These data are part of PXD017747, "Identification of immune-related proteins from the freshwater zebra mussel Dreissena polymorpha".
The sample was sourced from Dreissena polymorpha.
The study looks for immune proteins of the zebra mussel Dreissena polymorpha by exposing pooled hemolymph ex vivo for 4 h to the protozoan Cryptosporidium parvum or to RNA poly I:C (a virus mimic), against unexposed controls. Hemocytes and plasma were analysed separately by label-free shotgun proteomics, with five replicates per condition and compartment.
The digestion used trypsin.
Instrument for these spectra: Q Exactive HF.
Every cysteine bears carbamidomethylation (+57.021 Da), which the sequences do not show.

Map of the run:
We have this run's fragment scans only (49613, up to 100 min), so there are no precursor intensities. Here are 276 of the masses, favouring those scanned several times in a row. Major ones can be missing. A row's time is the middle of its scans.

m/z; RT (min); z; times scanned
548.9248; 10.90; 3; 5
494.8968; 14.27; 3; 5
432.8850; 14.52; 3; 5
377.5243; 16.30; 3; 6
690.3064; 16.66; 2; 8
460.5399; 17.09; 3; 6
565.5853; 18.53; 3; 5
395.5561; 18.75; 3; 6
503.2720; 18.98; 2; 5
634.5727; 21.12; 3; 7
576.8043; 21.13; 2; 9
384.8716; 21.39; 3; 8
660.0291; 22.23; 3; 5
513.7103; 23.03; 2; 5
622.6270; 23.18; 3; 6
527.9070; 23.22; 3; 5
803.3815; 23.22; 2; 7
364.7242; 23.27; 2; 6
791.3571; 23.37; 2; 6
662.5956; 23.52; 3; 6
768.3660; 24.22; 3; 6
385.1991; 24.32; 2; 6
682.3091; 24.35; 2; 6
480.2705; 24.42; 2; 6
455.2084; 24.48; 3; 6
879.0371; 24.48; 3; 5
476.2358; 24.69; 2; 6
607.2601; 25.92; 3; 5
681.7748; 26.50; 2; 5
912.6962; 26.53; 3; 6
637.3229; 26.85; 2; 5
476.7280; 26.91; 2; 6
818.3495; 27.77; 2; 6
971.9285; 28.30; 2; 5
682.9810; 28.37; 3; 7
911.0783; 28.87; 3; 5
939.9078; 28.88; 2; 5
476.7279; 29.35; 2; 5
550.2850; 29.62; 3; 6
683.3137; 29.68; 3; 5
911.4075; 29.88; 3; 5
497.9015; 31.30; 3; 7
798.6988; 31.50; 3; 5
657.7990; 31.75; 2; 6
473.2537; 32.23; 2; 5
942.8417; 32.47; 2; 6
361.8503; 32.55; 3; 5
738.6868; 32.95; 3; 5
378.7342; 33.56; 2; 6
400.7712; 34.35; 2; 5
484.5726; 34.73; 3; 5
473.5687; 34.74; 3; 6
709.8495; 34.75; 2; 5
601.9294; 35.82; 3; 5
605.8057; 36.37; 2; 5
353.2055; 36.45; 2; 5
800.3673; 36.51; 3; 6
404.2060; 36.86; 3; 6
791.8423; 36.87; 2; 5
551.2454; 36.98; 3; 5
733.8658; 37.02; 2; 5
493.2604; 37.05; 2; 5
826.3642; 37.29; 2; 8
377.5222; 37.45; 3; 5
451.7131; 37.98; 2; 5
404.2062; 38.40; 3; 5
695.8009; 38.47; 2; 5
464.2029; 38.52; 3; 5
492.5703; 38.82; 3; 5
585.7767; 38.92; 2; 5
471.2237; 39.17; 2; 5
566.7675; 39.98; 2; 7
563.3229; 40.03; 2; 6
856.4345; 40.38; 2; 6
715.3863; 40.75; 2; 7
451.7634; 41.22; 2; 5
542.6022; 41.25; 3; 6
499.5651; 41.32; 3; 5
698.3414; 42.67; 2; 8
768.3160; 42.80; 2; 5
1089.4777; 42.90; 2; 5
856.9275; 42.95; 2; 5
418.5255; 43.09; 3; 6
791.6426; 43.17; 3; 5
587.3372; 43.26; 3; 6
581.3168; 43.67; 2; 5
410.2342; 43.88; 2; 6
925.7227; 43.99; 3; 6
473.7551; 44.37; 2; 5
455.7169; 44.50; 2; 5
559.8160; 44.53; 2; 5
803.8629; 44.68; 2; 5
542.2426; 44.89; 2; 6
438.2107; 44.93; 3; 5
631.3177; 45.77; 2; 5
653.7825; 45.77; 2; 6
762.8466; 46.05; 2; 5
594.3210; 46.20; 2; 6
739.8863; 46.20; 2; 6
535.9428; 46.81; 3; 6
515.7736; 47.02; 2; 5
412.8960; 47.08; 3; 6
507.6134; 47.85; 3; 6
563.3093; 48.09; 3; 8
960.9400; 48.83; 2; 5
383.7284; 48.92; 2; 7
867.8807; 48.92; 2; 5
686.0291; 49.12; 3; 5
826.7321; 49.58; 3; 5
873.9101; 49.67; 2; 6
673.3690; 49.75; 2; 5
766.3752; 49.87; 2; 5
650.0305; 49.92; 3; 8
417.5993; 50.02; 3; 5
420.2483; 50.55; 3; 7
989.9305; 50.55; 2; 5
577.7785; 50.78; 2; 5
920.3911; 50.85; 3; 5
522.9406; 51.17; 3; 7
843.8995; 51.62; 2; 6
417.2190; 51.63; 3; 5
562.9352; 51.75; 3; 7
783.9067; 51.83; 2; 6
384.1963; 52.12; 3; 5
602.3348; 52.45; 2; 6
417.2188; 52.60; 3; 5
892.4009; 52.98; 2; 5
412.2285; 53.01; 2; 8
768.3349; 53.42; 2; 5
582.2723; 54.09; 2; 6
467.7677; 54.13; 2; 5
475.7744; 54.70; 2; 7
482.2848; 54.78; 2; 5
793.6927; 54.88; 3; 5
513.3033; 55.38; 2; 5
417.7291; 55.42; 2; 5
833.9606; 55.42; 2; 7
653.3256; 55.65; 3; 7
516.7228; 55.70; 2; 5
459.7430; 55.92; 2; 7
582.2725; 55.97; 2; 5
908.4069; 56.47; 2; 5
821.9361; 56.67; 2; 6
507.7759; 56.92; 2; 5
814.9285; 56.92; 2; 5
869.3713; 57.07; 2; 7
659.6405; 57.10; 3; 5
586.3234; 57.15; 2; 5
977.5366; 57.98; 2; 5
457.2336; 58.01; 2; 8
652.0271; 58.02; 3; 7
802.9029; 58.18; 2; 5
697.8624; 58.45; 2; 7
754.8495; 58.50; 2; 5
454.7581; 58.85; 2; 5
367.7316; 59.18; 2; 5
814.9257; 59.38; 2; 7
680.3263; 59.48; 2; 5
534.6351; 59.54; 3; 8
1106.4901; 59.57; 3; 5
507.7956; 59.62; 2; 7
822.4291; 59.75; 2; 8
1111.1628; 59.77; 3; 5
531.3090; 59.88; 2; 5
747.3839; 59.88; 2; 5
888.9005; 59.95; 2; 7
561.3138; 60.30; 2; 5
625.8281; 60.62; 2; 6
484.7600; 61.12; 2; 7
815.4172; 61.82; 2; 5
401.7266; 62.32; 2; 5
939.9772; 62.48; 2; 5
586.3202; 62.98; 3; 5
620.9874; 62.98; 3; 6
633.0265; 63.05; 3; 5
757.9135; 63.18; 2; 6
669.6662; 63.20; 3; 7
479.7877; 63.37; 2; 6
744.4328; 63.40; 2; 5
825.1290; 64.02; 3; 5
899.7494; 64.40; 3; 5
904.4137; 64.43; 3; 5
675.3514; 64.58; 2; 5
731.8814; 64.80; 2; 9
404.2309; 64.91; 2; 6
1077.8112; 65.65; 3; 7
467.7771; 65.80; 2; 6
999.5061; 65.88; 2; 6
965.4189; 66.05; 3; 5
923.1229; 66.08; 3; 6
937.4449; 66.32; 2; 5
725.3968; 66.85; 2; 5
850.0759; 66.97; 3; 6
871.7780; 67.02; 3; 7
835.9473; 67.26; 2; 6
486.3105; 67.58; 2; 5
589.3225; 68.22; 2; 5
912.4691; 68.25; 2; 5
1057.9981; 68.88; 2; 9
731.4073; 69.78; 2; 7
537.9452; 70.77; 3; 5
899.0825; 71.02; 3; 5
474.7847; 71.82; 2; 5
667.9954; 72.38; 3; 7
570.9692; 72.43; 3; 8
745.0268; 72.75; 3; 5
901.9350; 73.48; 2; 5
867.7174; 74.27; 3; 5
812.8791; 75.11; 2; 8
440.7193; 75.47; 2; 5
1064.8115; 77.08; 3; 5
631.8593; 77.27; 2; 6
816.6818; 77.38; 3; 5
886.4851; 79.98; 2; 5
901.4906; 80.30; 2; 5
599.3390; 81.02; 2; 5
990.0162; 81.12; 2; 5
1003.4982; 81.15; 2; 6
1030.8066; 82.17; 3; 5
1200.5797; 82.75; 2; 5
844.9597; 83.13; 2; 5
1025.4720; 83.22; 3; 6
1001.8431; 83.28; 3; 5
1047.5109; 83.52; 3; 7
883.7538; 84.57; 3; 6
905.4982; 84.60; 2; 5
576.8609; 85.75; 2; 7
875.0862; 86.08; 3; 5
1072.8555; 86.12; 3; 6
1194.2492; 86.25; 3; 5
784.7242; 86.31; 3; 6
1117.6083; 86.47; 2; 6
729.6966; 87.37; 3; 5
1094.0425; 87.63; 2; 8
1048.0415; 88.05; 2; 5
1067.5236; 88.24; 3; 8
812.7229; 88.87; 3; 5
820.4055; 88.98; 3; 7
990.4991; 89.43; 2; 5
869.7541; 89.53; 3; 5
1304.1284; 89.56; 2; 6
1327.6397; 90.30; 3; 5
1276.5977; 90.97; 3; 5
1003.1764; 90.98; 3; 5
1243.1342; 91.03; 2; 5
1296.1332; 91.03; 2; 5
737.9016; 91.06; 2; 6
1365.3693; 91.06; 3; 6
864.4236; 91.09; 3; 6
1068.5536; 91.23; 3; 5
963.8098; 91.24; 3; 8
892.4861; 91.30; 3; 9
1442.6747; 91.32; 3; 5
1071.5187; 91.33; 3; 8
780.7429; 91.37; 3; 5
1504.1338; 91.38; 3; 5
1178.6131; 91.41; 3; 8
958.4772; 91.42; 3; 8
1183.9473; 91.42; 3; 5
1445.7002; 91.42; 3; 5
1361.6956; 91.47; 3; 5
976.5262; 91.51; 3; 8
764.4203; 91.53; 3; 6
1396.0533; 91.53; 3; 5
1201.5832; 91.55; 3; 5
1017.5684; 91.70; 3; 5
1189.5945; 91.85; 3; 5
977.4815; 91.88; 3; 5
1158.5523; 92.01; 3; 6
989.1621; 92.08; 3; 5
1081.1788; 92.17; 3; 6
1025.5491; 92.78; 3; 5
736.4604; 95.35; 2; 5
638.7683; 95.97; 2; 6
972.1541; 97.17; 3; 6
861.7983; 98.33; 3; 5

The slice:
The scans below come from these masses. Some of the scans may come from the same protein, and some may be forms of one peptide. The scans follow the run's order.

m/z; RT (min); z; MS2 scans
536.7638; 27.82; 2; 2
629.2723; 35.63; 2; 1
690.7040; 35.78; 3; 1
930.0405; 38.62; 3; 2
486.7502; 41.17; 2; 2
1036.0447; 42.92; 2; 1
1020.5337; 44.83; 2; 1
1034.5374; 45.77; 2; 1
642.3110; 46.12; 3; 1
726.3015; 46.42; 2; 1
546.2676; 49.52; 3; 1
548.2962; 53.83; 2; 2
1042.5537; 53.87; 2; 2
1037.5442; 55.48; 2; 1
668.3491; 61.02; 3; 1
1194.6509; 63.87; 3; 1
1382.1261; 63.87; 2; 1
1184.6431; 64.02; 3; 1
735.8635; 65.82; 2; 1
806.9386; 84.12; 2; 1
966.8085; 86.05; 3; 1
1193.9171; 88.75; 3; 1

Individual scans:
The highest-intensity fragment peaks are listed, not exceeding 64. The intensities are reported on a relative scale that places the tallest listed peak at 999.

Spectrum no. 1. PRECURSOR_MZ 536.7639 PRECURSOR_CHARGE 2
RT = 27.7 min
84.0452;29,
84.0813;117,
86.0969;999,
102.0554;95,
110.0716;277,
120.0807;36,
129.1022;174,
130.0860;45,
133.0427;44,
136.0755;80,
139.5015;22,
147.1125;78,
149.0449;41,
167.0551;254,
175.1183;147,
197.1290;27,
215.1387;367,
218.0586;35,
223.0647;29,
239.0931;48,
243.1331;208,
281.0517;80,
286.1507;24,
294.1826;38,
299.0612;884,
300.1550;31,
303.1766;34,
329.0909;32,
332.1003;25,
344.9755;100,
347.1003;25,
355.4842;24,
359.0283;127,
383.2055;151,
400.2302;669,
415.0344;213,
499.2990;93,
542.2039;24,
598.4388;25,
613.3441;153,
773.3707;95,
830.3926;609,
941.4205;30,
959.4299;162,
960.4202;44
Peptide: IEGCNVPGAR [99%]
Ions assigned: 84.0452 E-H2O immonium, 86.0969 L/I immonium, 102.0554 E immonium, 133.0427 C(cam) immonium, 175.1183 y1+, 197.1290 internal VP, 215.1387 a2+, 218.0586 internal GC, 243.1331 b2+, 286.1507 y3-NH3+, 300.1550 b3+, 303.1766 y3+, 329.0909 internal EGC-H2O, 332.1003 internal GCN, 347.1003 internal EGC, 383.2055 y4-NH3+, 400.2302 y4+, 499.2990 y5+, 613.3441 y6+, 773.3707 y7+, 830.3926 y8+, 941.4205 y9-H2O+, 959.4299 y9+

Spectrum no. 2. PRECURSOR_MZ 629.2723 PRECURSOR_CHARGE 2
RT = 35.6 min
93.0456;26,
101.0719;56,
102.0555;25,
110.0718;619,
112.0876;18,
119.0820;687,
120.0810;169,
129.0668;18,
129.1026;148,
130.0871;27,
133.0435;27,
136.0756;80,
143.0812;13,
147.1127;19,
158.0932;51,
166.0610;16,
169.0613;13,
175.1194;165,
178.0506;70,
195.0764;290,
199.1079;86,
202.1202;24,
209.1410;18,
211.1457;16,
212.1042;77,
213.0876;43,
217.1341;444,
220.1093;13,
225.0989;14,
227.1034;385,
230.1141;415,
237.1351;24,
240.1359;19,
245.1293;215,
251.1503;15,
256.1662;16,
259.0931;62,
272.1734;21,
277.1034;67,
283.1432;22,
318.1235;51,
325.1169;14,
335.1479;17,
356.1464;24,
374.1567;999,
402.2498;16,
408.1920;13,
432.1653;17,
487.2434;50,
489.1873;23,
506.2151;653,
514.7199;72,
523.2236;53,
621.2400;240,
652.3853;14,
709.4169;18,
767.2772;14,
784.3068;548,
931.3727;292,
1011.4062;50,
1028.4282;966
Peptide: TQPFYDGNCR [99%]
Ions assigned: 101.0719 Q immonium, 112.0876 R-NH3 immonium, 120.0810 F immonium, 133.0435 C(cam) immonium, 136.0756 Y immonium, 158.0932 y1-NH3+, 175.1194 y1+, 202.1202 a2+, 212.1042 b2-H2O+, 213.0876 b2-NH3+, 217.1341 internal PF-CO, 230.1141 b2+, 245.1293 internal PF, 318.1235 y2-NH3+, 335.1479 y2+, 408.1920 internal PFY, 432.1653 y3-NH3+, 489.1873 y4-NH3+, 506.2151 y4+, 514.7199 y8++, 523.2236 internal PFYD, 621.2400 y5+, 767.2772 y6-NH3+, 784.3068 y6+, 931.3727 y7+, 1011.4062 y8-NH3+, 1028.4282 y8+

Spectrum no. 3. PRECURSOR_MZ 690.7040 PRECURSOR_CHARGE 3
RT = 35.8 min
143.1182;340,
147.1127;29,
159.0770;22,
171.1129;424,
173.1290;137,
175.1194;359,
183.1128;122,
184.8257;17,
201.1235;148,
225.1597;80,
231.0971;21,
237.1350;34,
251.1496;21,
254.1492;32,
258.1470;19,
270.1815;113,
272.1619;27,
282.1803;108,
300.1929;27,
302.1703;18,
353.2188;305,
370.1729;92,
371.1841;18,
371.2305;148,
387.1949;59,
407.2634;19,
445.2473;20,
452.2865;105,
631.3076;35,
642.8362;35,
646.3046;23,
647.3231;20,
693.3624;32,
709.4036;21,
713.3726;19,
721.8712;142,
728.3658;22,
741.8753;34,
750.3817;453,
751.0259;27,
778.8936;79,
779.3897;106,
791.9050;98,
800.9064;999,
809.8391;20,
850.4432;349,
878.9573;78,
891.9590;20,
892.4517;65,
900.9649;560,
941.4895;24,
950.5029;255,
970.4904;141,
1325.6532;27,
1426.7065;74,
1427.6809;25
Peptide: AVVTVTGGTGTRPVQTGTPDR [99%]
Ions assigned: 143.1182 a2+, 159.0770 internal TG, 171.1129 b2+, 173.1290 internal VT-CO, 175.1194 y1+, 183.1128 internal VT-H2O, 201.1235 internal VT, 258.1470 internal VTG, 270.1815 b3+, 282.1803 internal VVT-H2O, 300.1929 internal VVT, 302.1703 internal TVT, 353.2188 b4-H2O+, 370.1729 y3-NH3+, 371.2305 b4+, 387.1949 y3+, 452.2865 b5-H2O+, 642.8362 y12++, 693.3624 y13++, 721.8712 y14++, 741.8753 y15-NH3++, 750.3817 y15++, 791.9050 y16-H2O++, 800.9064 y16++, 850.4432 y17++, 891.9590 y18-H2O++, 892.4517 y18-NH3++, 900.9649 y18++, 941.4895 y19-H2O++, 950.5029 y19++, 970.4904 y9+

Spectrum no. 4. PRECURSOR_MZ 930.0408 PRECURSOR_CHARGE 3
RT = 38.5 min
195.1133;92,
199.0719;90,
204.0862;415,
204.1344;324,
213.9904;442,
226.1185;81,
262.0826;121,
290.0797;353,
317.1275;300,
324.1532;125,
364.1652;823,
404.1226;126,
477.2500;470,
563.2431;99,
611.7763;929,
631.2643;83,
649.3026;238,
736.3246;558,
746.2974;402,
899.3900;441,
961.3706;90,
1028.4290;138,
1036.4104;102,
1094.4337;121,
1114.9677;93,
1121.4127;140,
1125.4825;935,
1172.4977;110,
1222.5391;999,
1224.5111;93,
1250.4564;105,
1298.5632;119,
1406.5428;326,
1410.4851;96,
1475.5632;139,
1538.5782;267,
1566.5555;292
Peptide: GVCENSAQCRDECPPEYSGDICGK [99%]
Ions assigned: 195.1133 internal PP, 204.1344 y2+, 290.0797 internal CE, 317.1275 b3+, 324.1532 internal PPE, 364.1652 y3+, 404.1226 internal CEN, 477.2500 y4+, 563.2431 y10++, 611.7763 y11++, 649.3026 y6+, 736.3246 y7+, 899.3900 y8+, 1028.4290 y9+, 1114.9677 y19++, 1125.4825 y10+, 1222.5391 y11+, 1406.5428 b12+, 1538.5782 a13+, 1566.5555 b13+

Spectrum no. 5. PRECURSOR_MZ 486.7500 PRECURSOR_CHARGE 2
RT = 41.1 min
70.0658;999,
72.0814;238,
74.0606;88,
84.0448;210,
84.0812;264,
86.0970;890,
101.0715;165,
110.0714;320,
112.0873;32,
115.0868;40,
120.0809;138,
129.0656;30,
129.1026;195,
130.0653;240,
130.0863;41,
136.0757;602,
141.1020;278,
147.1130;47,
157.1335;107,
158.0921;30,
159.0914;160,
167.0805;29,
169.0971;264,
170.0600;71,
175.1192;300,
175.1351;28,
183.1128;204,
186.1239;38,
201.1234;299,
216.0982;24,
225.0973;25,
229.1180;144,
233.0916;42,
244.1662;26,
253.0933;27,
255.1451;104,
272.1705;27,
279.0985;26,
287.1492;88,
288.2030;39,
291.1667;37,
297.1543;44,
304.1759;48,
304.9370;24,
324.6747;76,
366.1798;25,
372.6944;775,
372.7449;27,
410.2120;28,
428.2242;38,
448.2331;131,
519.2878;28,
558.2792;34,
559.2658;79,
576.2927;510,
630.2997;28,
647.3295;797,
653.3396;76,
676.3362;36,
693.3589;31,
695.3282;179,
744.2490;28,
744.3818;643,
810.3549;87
Peptide: LDPAQCLR [99%]
Ions assigned: 70.0658 P immonium, 84.0448 Q-NH3 immonium, 86.0970 L/I immonium, 101.0715 Q immonium, 112.0873 R-NH3 immonium, 141.1020 internal PA-CO, 158.0921 y1-NH3+, 169.0971 internal PA, 175.1192 y1+, 201.1234 a2+, 229.1180 b2+, 288.2030 y2+, 297.1543 internal PAQ, 372.6944 y6++, 448.2331 y3+, 558.2792 y4-H2O+, 559.2658 y4-NH3+, 576.2927 y4+, 630.2997 y5-NH3+, 647.3295 y5+, 744.3818 y6+

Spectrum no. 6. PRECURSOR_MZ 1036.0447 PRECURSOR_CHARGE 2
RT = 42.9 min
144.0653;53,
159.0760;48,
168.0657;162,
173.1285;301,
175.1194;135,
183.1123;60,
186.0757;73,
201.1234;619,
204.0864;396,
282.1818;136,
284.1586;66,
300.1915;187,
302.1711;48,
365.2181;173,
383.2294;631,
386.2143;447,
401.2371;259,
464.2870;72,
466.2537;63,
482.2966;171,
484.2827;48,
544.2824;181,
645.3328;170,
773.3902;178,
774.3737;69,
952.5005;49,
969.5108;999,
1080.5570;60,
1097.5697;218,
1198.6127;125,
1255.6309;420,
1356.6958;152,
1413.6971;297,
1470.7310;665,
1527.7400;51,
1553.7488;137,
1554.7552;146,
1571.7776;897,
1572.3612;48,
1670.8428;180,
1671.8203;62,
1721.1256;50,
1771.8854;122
Peptide: TVVTVTGGTGTQPVQTGTPNR [99%]
Ions assigned: 159.0760 internal TG, 173.1285 a2+, 175.1194 y1+, 183.1123 b2-H2O+, 201.1234 b2+, 282.1818 b3-H2O+, 284.1586 internal TVT-H2O, 300.1915 b3+, 302.1711 internal TVT, 383.2294 b4-H2O+, 386.2143 y3+, 401.2371 b4+, 482.2966 b5-H2O+, 544.2824 y5+, 645.3328 y6+, 773.3902 y7+, 969.5108 y9+, 1097.5697 y10+, 1198.6127 y11+, 1255.6309 y12+, 1356.6958 y13+, 1413.6971 y14+, 1470.7310 y15+, 1553.7488 y16-H2O+, 1554.7552 y16-NH3+, 1571.7776 y16+, 1670.8428 y17+, 1771.8854 y18+

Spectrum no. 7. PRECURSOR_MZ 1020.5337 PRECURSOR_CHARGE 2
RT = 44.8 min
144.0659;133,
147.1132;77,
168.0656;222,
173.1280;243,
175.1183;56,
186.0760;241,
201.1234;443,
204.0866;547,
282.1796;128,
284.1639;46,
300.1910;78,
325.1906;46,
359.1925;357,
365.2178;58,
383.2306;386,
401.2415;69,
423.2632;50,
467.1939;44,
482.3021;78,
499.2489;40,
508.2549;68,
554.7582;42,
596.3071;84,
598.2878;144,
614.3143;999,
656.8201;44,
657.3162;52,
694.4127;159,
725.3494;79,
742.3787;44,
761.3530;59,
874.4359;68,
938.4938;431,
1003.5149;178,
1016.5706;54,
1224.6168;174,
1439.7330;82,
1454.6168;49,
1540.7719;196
Peptide: TVVTVTGGTGTQPVQPGTPDK [99%]
Ions assigned: 147.1132 y1+, 173.1280 a2+, 201.1234 b2+, 282.1796 b3-H2O+, 300.1910 b3+, 359.1925 y3+, 383.2306 b4-H2O+, 401.2415 b4+, 482.3021 b5-H2O+, 499.2489 y5-H2O+, 596.3071 y6-H2O+, 614.3143 y6+, 725.3494 y7-NH3+, 742.3787 y7+, 938.4938 y9+, 1224.6168 y12+, 1439.7330 y15+, 1540.7719 y16+

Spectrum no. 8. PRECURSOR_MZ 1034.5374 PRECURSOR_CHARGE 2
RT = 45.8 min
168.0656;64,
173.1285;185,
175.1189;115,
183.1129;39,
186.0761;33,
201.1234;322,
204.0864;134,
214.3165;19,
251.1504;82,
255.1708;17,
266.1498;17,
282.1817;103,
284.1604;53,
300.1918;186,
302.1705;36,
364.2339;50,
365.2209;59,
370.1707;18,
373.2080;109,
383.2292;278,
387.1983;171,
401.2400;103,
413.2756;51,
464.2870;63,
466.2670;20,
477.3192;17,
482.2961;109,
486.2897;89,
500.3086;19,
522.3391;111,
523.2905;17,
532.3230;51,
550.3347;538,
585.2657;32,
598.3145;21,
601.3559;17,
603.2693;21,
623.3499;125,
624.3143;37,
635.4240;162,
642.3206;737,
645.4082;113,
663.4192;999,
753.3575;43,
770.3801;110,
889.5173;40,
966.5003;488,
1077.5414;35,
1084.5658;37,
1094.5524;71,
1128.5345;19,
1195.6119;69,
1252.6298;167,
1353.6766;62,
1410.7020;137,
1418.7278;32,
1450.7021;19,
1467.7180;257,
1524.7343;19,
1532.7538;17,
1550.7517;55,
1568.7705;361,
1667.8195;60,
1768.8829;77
Peptide: TVVTVTGGTGTQPVQPGTPDR [99%]
Ions assigned: 173.1285 a2+, 175.1189 y1+, 183.1129 b2-H2O+, 201.1234 b2+, 282.1817 b3-H2O+, 284.1604 internal TVT-H2O, 300.1918 b3+, 302.1705 internal TVT, 370.1707 y3-NH3+, 383.2292 b4-H2O+, 387.1983 y3+, 401.2400 b4+, 482.2961 b5-H2O+, 500.3086 b5+, 601.3559 b6+, 624.3143 y6-H2O+, 642.3206 y6+, 753.3575 y7-NH3+, 770.3801 y7+, 966.5003 y9+, 1077.5414 y10-NH3+, 1084.5658 b12-H2O+, 1094.5524 y10+, 1195.6119 y11+, 1252.6298 y12+, 1353.6766 y13+, 1410.7020 y14+, 1450.7021 y15-NH3+, 1467.7180 y15+, 1550.7517 y16-H2O+, 1568.7705 y16+, 1768.8829 y18+

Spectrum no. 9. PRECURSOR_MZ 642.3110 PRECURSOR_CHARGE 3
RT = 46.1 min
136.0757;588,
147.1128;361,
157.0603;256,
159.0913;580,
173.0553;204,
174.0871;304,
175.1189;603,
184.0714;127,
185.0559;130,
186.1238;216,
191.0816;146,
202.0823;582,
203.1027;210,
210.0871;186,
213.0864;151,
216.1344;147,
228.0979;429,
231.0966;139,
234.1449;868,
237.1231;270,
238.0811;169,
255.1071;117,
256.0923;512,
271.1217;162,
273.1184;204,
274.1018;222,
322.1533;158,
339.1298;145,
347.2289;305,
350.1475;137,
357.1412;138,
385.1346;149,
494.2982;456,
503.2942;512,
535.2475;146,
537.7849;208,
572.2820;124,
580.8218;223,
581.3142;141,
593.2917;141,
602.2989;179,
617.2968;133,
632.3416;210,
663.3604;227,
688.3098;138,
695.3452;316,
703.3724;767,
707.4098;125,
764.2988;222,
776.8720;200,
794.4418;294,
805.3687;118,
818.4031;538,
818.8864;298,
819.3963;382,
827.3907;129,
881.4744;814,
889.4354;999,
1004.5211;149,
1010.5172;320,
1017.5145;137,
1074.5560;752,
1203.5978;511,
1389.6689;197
Peptide: MRTEMDRNNINFNIR picked at isotope +1 [80%]
Ions assigned: 175.1189 y1+, 271.1217 b2-NH3+, 580.8218 y9++, 663.3604 y5+, 688.3098 b11++, 695.3452 y11-NH3++, 764.2988 b6+, 818.8864 y13++, 1004.5211 y8+, 1389.6689 y11-NH3+

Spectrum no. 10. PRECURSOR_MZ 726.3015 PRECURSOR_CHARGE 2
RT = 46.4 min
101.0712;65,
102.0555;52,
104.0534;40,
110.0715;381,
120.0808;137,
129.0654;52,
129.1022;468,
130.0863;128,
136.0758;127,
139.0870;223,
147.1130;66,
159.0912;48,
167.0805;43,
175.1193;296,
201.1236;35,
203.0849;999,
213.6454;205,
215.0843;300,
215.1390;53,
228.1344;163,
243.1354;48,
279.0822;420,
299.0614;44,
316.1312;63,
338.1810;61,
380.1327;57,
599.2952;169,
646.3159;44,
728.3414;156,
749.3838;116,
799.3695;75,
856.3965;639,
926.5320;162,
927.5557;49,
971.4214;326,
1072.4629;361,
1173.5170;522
Peptide: M[Oxidation]MTTDGAEFNYR [50%]; MM[Oxidation]TTDGAEFNYR [45%]
Positional isomers that this scan does not fully resolve.
Ions assigned (first sequence): 101.0712 internal GA-CO, 102.0555 E immonium, 104.0534 M immonium, 120.0808 F immonium, 129.0654 internal GA, 136.0758 Y immonium, 175.1193 y1+, 215.0843 b2-CH4SO+, 279.0822 b2+, 316.1312 b3-CH4SO+, 338.1810 y2+, 380.1327 b3+, 599.2952 y4+, 728.3414 y5+, 799.3695 y6+, 856.3965 y7+, 971.4214 y8+, 1072.4629 y9+, 1173.5170 y10+

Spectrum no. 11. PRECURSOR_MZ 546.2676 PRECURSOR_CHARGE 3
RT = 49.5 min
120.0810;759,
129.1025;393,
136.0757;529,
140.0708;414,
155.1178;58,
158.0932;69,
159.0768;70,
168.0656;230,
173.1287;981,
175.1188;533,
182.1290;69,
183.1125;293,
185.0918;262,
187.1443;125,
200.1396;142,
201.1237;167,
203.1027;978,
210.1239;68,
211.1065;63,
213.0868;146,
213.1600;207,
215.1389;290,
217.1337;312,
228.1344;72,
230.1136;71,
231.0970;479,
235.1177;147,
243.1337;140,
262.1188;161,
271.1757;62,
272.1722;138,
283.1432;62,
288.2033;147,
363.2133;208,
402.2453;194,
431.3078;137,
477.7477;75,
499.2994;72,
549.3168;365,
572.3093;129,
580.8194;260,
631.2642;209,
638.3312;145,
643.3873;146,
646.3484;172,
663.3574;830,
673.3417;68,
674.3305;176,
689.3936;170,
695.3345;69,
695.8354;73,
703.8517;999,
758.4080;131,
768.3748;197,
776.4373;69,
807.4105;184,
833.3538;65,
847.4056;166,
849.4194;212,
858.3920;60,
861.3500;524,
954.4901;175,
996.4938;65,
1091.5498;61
Peptide: TEMDRNNINFNIR [99%]
Ions assigned: 120.0810 F immonium, 158.0932 y1-NH3+, 175.1188 y1+, 200.1396 internal NI-CO, 203.1027 a2+, 213.0868 b2-H2O+, 228.1344 internal NI, 231.0970 b2+, 262.1188 internal NF, 271.1757 y2-NH3+, 288.2033 y2+, 402.2453 y3+, 549.3168 y4+, 572.3093 y9-NH3++, 580.8194 y9++, 638.3312 y10++, 663.3574 y5+, 695.3345 y11-NH3++, 695.8354 y11-NH3++ isotope, 703.8517 y11++, 768.3748 y12++, 776.4373 y6+, 833.3538 a7+, 861.3500 b7+

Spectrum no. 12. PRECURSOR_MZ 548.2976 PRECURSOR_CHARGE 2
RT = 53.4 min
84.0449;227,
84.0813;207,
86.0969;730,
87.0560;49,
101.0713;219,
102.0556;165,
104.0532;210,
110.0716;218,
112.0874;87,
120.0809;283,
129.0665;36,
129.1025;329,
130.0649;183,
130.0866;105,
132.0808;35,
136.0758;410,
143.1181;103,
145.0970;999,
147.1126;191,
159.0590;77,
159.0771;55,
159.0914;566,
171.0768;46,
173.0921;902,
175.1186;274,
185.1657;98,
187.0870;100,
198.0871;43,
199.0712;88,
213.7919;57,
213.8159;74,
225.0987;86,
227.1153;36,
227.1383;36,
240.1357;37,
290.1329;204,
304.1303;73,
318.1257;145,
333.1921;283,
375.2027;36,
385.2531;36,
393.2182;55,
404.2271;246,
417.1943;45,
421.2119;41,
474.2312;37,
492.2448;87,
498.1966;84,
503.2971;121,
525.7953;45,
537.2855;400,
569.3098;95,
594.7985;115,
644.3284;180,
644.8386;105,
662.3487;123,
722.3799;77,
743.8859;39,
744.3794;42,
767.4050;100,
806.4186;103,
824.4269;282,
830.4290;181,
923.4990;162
Peptide: TAVGTYVAWK [99%]
Ions assigned: 84.0813 K-NH3 immonium, 129.1025 y1-H2O+, 130.0866 y1-NH3+, 136.0758 Y immonium, 145.0970 a2+, 147.1126 y1+, 159.0771 internal GT, 159.0914 W immonium, 173.0921 b2+, 333.1921 y2+, 375.2027 y6-H2O++, 404.2271 y3+, 503.2971 y4+, 767.4050 y6+, 806.4186 y7-H2O+, 824.4269 y7+, 923.4990 y8+

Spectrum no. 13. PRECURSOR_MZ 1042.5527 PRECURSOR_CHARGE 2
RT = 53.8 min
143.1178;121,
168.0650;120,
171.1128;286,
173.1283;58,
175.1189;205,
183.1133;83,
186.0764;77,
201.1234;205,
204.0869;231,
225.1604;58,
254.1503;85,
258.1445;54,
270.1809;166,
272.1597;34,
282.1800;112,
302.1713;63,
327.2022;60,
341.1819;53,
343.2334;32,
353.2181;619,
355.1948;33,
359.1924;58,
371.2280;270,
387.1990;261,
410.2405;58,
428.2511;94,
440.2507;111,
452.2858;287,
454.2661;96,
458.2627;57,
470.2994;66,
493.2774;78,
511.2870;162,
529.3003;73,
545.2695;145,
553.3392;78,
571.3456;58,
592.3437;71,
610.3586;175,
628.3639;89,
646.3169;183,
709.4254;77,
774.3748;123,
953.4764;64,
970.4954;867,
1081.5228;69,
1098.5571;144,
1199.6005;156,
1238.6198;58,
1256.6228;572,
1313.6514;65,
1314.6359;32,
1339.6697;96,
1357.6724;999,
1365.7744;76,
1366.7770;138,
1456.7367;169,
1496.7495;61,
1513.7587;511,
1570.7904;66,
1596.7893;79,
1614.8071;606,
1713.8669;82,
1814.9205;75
Peptide: AVVTVTGVTGTQPVQTGTPDR [99%]
Ions assigned: 143.1178 a2+, 171.1128 b2+, 173.1283 internal VT-CO, 175.1189 y1+, 183.1133 internal VT-H2O, 201.1234 internal VT, 258.1445 internal VTG, 270.1809 b3+, 302.1713 internal TVT, 343.2334 a4+, 353.2181 b4-H2O+, 359.1924 internal TVTG, 371.2280 b4+, 387.1990 y3+, 452.2858 b5-H2O+, 470.2994 b5+, 545.2695 y5+, 553.3392 b6-H2O+, 571.3456 b6+, 610.3586 b7-H2O+, 628.3639 b7+, 646.3169 y6+, 709.4254 b8-H2O+, 774.3748 y7+, 953.4764 y9-NH3+, 970.4954 y9+, 1081.5228 y10-NH3+, 1098.5571 y10+, 1199.6005 y11+, 1238.6198 y12-H2O+, 1256.6228 y12+, 1339.6697 y13-H2O+, 1357.6724 y13+, 1456.7367 y14+, 1513.7587 y15+, 1596.7893 y16-H2O+, 1614.8071 y16+, 1713.8669 y17+, 1814.9205 y18+

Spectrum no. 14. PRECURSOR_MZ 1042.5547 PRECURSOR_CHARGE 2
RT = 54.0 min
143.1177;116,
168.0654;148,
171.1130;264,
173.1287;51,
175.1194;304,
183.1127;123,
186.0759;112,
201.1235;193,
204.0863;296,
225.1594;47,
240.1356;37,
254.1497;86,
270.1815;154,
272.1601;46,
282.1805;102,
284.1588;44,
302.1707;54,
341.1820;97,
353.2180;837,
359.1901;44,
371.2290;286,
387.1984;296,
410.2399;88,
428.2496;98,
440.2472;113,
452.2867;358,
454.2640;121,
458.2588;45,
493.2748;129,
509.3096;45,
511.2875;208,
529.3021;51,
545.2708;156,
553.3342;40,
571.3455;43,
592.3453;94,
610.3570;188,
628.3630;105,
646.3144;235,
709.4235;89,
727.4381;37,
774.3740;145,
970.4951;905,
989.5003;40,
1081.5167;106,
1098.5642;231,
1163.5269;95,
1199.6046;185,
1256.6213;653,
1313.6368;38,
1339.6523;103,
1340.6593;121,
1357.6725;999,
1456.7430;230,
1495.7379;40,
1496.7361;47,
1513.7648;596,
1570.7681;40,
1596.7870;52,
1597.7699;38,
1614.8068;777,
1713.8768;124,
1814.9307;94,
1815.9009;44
The same precursor as scan 13 and at about the same time. Recurring here: that scan's y11+, y12+, y13+, y14+, y15+, y16+, y17+ and y18+.
Peptide: AVVTVTGVTGTQPVQTGTPDR [99%]
Ions assigned: 143.1177 a2+, 171.1130 b2+, 173.1287 internal VT-CO, 175.1194 y1+, 183.1127 internal VT-H2O, 201.1235 internal VT, 270.1815 b3+, 284.1588 internal TVT-H2O, 302.1707 internal TVT, 353.2180 b4-H2O+, 359.1901 internal TVTG, 371.2290 b4+, 387.1984 y3+, 452.2867 b5-H2O+, 545.2708 y5+, 553.3342 b6-H2O+, 571.3455 b6+, 610.3570 b7-H2O+, 628.3630 b7+, 646.3144 y6+, 709.4235 b8-H2O+, 727.4381 b8+, 774.3740 y7+, 970.4951 y9+, 1081.5167 y10-NH3+, 1098.5642 y10+, 1199.6046 y11+, 1256.6213 y12+, 1339.6523 y13-H2O+, 1340.6593 y13-NH3+, 1357.6725 y13+, 1456.7430 y14+, 1495.7379 y15-H2O+, 1496.7361 y15-NH3+, 1513.7648 y15+, 1596.7870 y16-H2O+, 1597.7699 y16-NH3+, 1614.8068 y16+, 1713.8768 y17+, 1814.9307 y18+

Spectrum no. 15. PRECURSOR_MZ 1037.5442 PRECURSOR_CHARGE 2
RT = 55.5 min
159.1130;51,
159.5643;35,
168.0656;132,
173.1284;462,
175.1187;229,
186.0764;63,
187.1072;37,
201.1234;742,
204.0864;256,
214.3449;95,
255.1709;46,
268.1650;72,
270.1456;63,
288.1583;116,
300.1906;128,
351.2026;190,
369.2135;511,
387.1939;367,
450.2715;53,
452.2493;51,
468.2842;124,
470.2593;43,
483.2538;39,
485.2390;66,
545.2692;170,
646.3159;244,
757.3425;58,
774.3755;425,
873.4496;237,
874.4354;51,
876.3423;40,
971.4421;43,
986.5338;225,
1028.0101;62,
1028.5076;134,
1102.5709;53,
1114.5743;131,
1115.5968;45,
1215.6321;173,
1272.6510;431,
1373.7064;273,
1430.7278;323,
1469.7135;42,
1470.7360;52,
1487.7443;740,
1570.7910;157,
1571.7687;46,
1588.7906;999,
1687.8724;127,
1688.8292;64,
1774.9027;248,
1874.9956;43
Peptide: TVVSVTGGTGTQLVQTGTPDR [99%]
Ions assigned: 159.1130 internal VS-CO, 173.1284 a2+, 175.1187 y1+, 187.1072 internal VS, 201.1234 b2+, 300.1906 b3+, 369.2135 b4-H2O+, 387.1939 y3+, 468.2842 b5-H2O+, 545.2692 y5+, 646.3159 y6+, 757.3425 y7-NH3+, 774.3755 y7+, 873.4496 y8+, 986.5338 y9+, 1114.5743 y10+, 1215.6321 y11+, 1272.6510 y12+, 1373.7064 y13+, 1430.7278 y14+, 1469.7135 y15-H2O+, 1470.7360 y15-NH3+, 1487.7443 y15+, 1570.7910 y16-H2O+, 1571.7687 y16-NH3+, 1588.7906 y16+, 1687.8724 b18+, 1774.9027 y18+

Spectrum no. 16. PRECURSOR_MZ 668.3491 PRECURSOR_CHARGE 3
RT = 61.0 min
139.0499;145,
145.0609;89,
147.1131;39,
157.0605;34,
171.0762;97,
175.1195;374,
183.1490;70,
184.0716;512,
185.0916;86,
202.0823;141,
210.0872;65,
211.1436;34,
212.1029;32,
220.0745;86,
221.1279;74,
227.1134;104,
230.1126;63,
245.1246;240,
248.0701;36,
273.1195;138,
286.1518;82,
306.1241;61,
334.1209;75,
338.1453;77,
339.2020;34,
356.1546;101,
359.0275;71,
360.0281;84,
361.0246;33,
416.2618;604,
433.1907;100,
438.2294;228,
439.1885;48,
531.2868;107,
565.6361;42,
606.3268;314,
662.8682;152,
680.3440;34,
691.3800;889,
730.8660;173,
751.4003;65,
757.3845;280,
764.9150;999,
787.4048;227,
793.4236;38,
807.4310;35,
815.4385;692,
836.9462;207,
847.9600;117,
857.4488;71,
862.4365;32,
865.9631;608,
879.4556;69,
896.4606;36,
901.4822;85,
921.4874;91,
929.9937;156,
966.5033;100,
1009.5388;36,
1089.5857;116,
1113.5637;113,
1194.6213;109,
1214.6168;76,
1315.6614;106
Peptide: GSGATTFGLGQIRPEDIQR [99%]
Ions assigned: 145.0609 b2+, 175.1195 y1+, 184.0716 b3-H2O+, 202.0823 b3+, 212.1029 internal GAT-H2O, 230.1126 internal GAT, 245.1246 a4+, 273.1195 b4+, 286.1518 y2-NH3+, 356.1546 b5-H2O+, 416.2618 y3+, 531.2868 y4+, 606.3268 y10++, 662.8682 y11++, 691.3800 y12++, 757.3845 y6+, 764.9150 y13++, 815.4385 y14++, 857.4488 y15-NH3++, 865.9631 y15++, 896.4606 y7-NH3+, 901.4822 y16++, 921.4874 y17-NH3++, 929.9937 y17++, 1009.5388 y8-NH3+, 1194.6213 y10-NH3+

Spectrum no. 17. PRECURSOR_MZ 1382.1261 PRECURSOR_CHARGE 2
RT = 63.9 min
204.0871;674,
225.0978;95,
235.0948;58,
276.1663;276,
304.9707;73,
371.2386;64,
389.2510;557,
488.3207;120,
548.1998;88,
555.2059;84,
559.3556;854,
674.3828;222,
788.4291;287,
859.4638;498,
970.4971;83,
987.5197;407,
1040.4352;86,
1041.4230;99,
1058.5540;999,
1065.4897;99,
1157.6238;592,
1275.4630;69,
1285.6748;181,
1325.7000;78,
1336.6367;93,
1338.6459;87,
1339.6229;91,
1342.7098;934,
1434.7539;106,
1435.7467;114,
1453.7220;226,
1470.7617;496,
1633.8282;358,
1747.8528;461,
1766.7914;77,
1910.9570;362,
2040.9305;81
Peptide: MMSTDGTEYNYQGQVAQANDAVLTR [99%]
Ions assigned: 235.0948 a2+, 276.1663 y2+, 371.2386 y3-H2O+, 389.2510 y3+, 488.3207 y4+, 559.3556 y5+, 674.3828 y6+, 788.4291 y7+, 859.4638 y8+, 970.4971 y9-NH3+, 987.5197 y9+, 1058.5540 y10+, 1157.6238 y11+, 1275.4630 b11-H2O+, 1285.6748 y12+, 1342.7098 y13+, 1453.7220 y14-NH3+, 1470.7617 y14+, 1633.8282 y15+, 1747.8528 y16+, 1910.9570 y17+

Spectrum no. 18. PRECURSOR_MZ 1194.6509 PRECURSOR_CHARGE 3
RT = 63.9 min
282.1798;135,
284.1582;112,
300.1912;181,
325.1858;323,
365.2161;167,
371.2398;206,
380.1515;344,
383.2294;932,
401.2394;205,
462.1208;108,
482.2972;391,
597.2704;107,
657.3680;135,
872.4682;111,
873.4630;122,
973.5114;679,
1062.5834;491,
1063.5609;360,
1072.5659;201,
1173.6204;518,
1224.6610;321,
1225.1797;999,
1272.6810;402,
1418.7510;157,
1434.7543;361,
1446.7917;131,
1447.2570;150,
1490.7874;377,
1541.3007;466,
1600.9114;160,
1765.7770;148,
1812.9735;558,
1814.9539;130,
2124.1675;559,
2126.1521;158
Peptide: TVVTVTSGTGTQPVQ[Deamidated]PITPDKTVVTVTGGTGTQPVR picked at isotope +1 [60%]; TVVTVTSGTGTQ[Deamidated]PVQPITPDKTVVTVTGGTGTQPVR picked at isotope +1 [25%]
Ions assigned (first sequence): 282.1798 b3-H2O+, 300.1912 b3+, 325.1858 internal QPV, 371.2398 y3+, 383.2294 b4-H2O+, 401.2394 b4+, 482.2972 b5-H2O+, 657.3680 y6+, 872.4682 y9+, 973.5114 y10+, 1062.5834 y21++, 1072.5659 y11+, 1173.6204 y12+, 1225.1797 y24++, 1272.6810 y13+, 1418.7510 y28++, 1447.2570 y29++, 1490.7874 y30++, 1541.3007 y31++, 1600.9114 y16+, 1812.9735 y18+, 2124.1675 y21+

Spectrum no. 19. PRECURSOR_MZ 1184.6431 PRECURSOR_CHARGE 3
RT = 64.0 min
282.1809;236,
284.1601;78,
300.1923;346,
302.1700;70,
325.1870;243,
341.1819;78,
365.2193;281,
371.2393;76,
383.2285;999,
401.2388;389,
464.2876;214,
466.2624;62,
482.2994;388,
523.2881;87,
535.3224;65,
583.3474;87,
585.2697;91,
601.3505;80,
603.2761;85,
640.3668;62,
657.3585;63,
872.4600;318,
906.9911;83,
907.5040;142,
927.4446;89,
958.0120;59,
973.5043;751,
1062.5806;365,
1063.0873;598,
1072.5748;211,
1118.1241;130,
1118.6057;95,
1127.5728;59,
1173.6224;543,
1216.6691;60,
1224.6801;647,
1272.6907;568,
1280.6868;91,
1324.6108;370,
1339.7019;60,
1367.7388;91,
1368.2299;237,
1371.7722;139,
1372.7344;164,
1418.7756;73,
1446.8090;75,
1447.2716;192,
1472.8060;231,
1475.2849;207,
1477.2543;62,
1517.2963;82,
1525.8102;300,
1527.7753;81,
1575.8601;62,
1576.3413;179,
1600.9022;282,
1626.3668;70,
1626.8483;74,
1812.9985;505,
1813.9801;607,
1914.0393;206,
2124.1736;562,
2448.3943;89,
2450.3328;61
Peptide: TVVTVTGGTGTQPVQPITPDKTVVTVTGGTGTQPVR picked at isotope +2 [99%]
Ions assigned: 282.1809 b3-H2O+, 284.1601 internal TVT-H2O, 300.1923 b3+, 302.1700 internal TVT, 325.1870 internal QPV, 341.1819 internal PDK, 371.2393 y3+, 383.2285 b4-H2O+, 401.2388 b4+, 482.2994 b5-H2O+, 535.3224 internal PVQPI, 583.3474 b6-H2O+, 601.3505 b6+, 640.3668 b7-H2O+, 657.3585 y6+, 872.4600 y9+, 906.9911 y18++, 973.5043 y10+, 1062.5806 y21++, 1063.0873 y21++ isotope, 1072.5748 y11+, 1173.6224 y12+, 1224.6801 y24++, 1272.6907 y13+, 1280.6868 b14-H2O+, 1367.7388 y27++, 1368.2299 b28++, 1371.7722 y14+, 1447.2716 b30++, 1472.8060 y15+, 1475.2849 y30++, 1517.2963 b32-H2O++, 1525.8102 y31++, 1600.9022 y16+, 1812.9985 y18+, 1914.0393 y19+, 2124.1736 y21+

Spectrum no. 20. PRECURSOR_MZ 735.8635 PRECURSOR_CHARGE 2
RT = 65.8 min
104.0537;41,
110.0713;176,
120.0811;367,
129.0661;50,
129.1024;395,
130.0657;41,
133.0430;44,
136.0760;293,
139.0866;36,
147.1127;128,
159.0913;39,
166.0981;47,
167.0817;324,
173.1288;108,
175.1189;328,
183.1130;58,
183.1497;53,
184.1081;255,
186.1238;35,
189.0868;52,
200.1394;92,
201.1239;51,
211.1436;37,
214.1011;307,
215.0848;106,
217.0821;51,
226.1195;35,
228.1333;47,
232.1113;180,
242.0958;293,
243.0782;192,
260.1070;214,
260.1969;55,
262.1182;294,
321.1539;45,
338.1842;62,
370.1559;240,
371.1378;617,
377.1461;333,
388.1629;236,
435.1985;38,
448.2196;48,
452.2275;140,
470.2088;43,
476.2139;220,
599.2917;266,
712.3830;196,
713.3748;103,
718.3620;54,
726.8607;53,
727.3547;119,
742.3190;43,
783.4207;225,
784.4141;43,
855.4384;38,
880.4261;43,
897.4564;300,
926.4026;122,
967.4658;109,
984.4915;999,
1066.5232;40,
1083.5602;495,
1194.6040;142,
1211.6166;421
Peptide: QMQVSNALFNYR [99%]
Ions assigned: 104.0537 M immonium, 120.0811 F immonium, 136.0760 Y immonium, 175.1189 y1+, 200.1394 internal QV-CO, 228.1333 internal QV, 232.1113 a2+, 242.0958 b2-H2O+, 243.0782 b2-NH3+, 260.1070 b2+, 262.1182 internal FN, 321.1539 y2-NH3+, 338.1842 y2+, 370.1559 b3-H2O+, 371.1378 b3-NH3+, 388.1629 b3+, 435.1985 y3-NH3+, 452.2275 y3+, 470.2088 b4-NH3+, 599.2917 y4+, 712.3830 y5+, 726.8607 precursor-H2O++, 727.3547 precursor-NH3++, 742.3190 b7-NH3+, 783.4207 y6+, 880.4261 y7-NH3+, 897.4564 y7+, 967.4658 y8-NH3+, 984.4915 y8+, 1066.5232 y9-NH3+, 1083.5602 y9+, 1194.6040 y10-NH3+, 1211.6166 y10+

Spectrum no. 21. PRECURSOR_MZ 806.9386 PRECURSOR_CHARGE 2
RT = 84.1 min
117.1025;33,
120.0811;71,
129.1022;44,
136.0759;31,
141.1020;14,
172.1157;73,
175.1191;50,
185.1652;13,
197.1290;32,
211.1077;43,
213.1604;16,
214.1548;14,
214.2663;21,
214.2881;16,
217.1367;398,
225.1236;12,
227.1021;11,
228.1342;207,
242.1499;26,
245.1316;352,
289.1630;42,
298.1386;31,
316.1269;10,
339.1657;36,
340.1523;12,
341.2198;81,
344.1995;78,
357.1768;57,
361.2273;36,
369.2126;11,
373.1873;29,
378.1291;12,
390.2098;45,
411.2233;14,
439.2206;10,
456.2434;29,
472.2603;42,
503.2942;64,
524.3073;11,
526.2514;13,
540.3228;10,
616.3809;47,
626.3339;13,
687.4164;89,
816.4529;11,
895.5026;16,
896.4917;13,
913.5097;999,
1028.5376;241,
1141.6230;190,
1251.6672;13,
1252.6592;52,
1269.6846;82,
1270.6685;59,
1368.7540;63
Peptide: MIVQLDPEAILTGGR [99%]
Ions assigned: 175.1191 y1+, 185.1652 internal IV-CO, 213.1604 internal IV, 214.1548 internal QL-CO, 217.1367 a2+, 227.1021 internal PE, 228.1342 internal VQ, 242.1499 internal QL, 245.1316 b2+, 289.1630 y3+, 298.1386 internal PEA, 341.2198 internal IVQ, 344.1995 b3+, 357.1768 internal QLD, 373.1873 y4-NH3+, 390.2098 y4+, 411.2233 internal PEAI, 456.2434 internal VQLD, 472.2603 b4+, 503.2942 y5+, 524.3073 internal PEAIL, 616.3809 y6+, 626.3339 y12-H2O++, 687.4164 y7+, 816.4529 y8+, 895.5026 y9-H2O+, 896.4917 y9-NH3+, 913.5097 y9+, 1028.5376 y10+, 1141.6230 y11+, 1251.6672 y12-H2O+, 1252.6592 y12-NH3+, 1269.6846 y12+, 1368.7540 y13+

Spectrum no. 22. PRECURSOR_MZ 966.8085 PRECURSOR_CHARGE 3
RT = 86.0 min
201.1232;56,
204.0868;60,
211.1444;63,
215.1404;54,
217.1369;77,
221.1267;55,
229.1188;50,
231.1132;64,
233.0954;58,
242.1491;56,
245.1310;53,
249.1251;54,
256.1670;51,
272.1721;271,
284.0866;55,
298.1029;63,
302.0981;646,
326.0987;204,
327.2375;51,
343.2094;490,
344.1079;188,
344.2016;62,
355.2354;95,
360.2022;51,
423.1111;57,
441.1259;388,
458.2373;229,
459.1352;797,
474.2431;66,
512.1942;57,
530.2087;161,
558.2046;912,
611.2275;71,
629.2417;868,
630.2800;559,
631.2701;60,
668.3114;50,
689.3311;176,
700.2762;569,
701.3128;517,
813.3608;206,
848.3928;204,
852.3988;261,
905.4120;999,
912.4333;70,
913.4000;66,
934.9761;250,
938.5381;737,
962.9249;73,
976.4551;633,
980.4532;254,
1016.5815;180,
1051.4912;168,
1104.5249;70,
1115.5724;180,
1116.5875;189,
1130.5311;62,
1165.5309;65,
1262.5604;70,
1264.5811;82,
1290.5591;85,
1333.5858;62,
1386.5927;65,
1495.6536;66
Peptide: FTIAQLNTMLADIDANNAQYNTNGQR picked at isotope +1 [80%]; FTIAQLN[Deamidated]TMLADIDANNAQYNTNGQR [5%]
The 1 Da shift has two readings: isotope or deamidation.
Ions assigned (first sequence): 221.1267 a2+, 231.1132 b2-H2O+, 249.1251 b2+, 344.2016 b3-H2O+, 360.2022 y3+, 474.2431 y4+, 689.3311 y6+, 852.3988 y7+, 980.4532 y8+, 1051.4912 y9+, 1116.5875 b10-NH3+, 1165.5309 y10+, 1262.5604 y11-NH3+, 1333.5858 y12-NH3+

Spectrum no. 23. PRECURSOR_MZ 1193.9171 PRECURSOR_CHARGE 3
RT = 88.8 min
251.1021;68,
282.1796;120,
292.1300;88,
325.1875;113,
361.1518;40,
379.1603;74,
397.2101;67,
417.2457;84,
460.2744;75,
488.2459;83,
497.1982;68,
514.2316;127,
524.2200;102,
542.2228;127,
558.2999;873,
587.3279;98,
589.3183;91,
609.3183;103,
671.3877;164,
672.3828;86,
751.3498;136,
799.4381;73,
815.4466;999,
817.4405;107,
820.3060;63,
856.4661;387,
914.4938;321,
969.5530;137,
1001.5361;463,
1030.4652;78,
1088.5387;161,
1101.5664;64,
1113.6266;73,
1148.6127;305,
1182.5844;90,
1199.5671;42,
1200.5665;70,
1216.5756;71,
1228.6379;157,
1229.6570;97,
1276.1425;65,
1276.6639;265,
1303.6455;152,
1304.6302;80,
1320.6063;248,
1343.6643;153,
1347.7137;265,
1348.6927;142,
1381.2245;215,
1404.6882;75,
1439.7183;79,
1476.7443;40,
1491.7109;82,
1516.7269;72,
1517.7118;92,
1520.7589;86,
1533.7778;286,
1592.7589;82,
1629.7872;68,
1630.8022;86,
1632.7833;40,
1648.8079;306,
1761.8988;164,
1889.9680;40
Peptide: FNFRGEPAQGTDPVLTMEMIDQMIGQIPQGTR picked at isotope +2 [90%]
Ions assigned: 558.2999 y5+, 671.3877 y6+, 751.3498 b6+, 799.4381 y7+, 856.4661 y8+, 969.5530 y9+, 1030.4652 b9-NH3+, 1228.6379 y11+, 1320.6063 b12+, 1343.6643 y12+, 1439.7183 y13-NH3+, 1516.7269 b14+, 1629.7872 b15+, 1630.8022 b15+ isotope

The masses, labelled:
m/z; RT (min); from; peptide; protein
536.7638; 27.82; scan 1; IEGCNVPGAR; Chitin-binding type-2 domain-containing protein (A0A9D4CE42)
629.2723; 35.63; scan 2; TQPFYDGNCR; Chitin-binding type-2 domain-containing protein (A0A9D4CE42)
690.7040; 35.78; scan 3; AVVTVTGGTGTRPVQTGTPDR; Chitin-binding type-2 domain-containing protein (A0A9D4CE42)
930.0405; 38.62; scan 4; GVCENSAQCRDECPPEYSGDICGK; Chitin-binding type-2 domain-containing protein (A0A9D4CE42)
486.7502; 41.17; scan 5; LDPAQCLR; Chitin-binding type-2 domain-containing protein (A0A9D4CE42)
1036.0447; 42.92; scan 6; TVVTVTGGTGTQPVQTGTPNR; Chitin-binding type-2 domain-containing protein (A0A9D4CE42)
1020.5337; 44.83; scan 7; TVVTVTGGTGTQPVQPGTPDK; Chitin-binding type-2 domain-containing protein (A0A9D4CE42)
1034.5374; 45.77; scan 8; TVVTVTGGTGTQPVQPGTPDR; Chitin-binding type-2 domain-containing protein (A0A9D4CE42)
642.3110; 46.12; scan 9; MRTEMDRNNINFNIR picked at isotope +1 (uncertain); Chitin-binding type-2 domain-containing protein (A0A9D4CE42), if the peptide is right
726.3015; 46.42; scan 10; M[Oxidation]MTTDGAEFNYR (site uncertain); Chitin-binding type-2 domain-containing protein (A0A9D4CE42)
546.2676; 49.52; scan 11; TEMDRNNINFNIR; Chitin-binding type-2 domain-containing protein (A0A9D4CE42)
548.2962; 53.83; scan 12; TAVGTYVAWK; Chitin-binding type-2 domain-containing protein (A0A9D4CE42)
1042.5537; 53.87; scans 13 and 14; AVVTVTGVTGTQPVQTGTPDR; Chitin-binding type-2 domain-containing protein (A0A9D4CE42)
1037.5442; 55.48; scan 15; TVVSVTGGTGTQLVQTGTPDR; Chitin-binding type-2 domain-containing protein (A0A9D4CE42)
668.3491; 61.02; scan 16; GSGATTFGLGQIRPEDIQR; Chitin-binding type-2 domain-containing protein (A0A9D4CE42)
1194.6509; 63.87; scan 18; TVVTVTSGTGTQPVQ[Deamidated]PITPDKTVVTVTGGTGTQPVR picked at isotope +1 (uncertain); Chitin-binding type-2 domain-containing protein (A0A9D4CE42)
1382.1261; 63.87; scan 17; MMSTDGTEYNYQGQVAQANDAVLTR; Chitin-binding type-2 domain-containing protein (A0A9D4CE42)
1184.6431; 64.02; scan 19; TVVTVTGGTGTQPVQPITPDKTVVTVTGGTGTQPVR picked at isotope +2; Chitin-binding type-2 domain-containing protein (A0A9D4CE42)
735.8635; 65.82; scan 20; QMQVSNALFNYR; Chitin-binding type-2 domain-containing protein (A0A9D4CE42)
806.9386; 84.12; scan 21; MIVQLDPEAILTGGR; Chitin-binding type-2 domain-containing protein (A0A9D4CE42)
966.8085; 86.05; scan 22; FTIAQLNTMLADIDANNAQYNTNGQR picked at isotope +1 (uncertain); Chitin-binding type-2 domain-containing protein (A0A9D4CE42)
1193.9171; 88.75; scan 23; FNFRGEPAQGTDPVLTMEMIDQMIGQIPQGTR picked at isotope +2; Chitin-binding type-2 domain-containing protein (A0A9D4CE42)

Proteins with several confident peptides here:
- Scans 1, 2, 3, 4, 5, 6, 7, 8, 10, 11, 12, 13, 14, 15, 16, 17, 18, 19, 20, 21, 22 and 23: 21 peptides of Chitin-binding type-2 domain-containing protein (DPMN_064731, A0A9D4CE42). These scans cover residues 34-48, 73-104, 128-152, 189-200, 249-260, 309-321, 365-390, 595-613, 709-729, 898-960, 982-1017, 1024-1065, 1087-1122, 1258-1265, 1289-1298, 1394-1413 and 1439-1462 of its 1800 residues. Scan 9 may belong here too.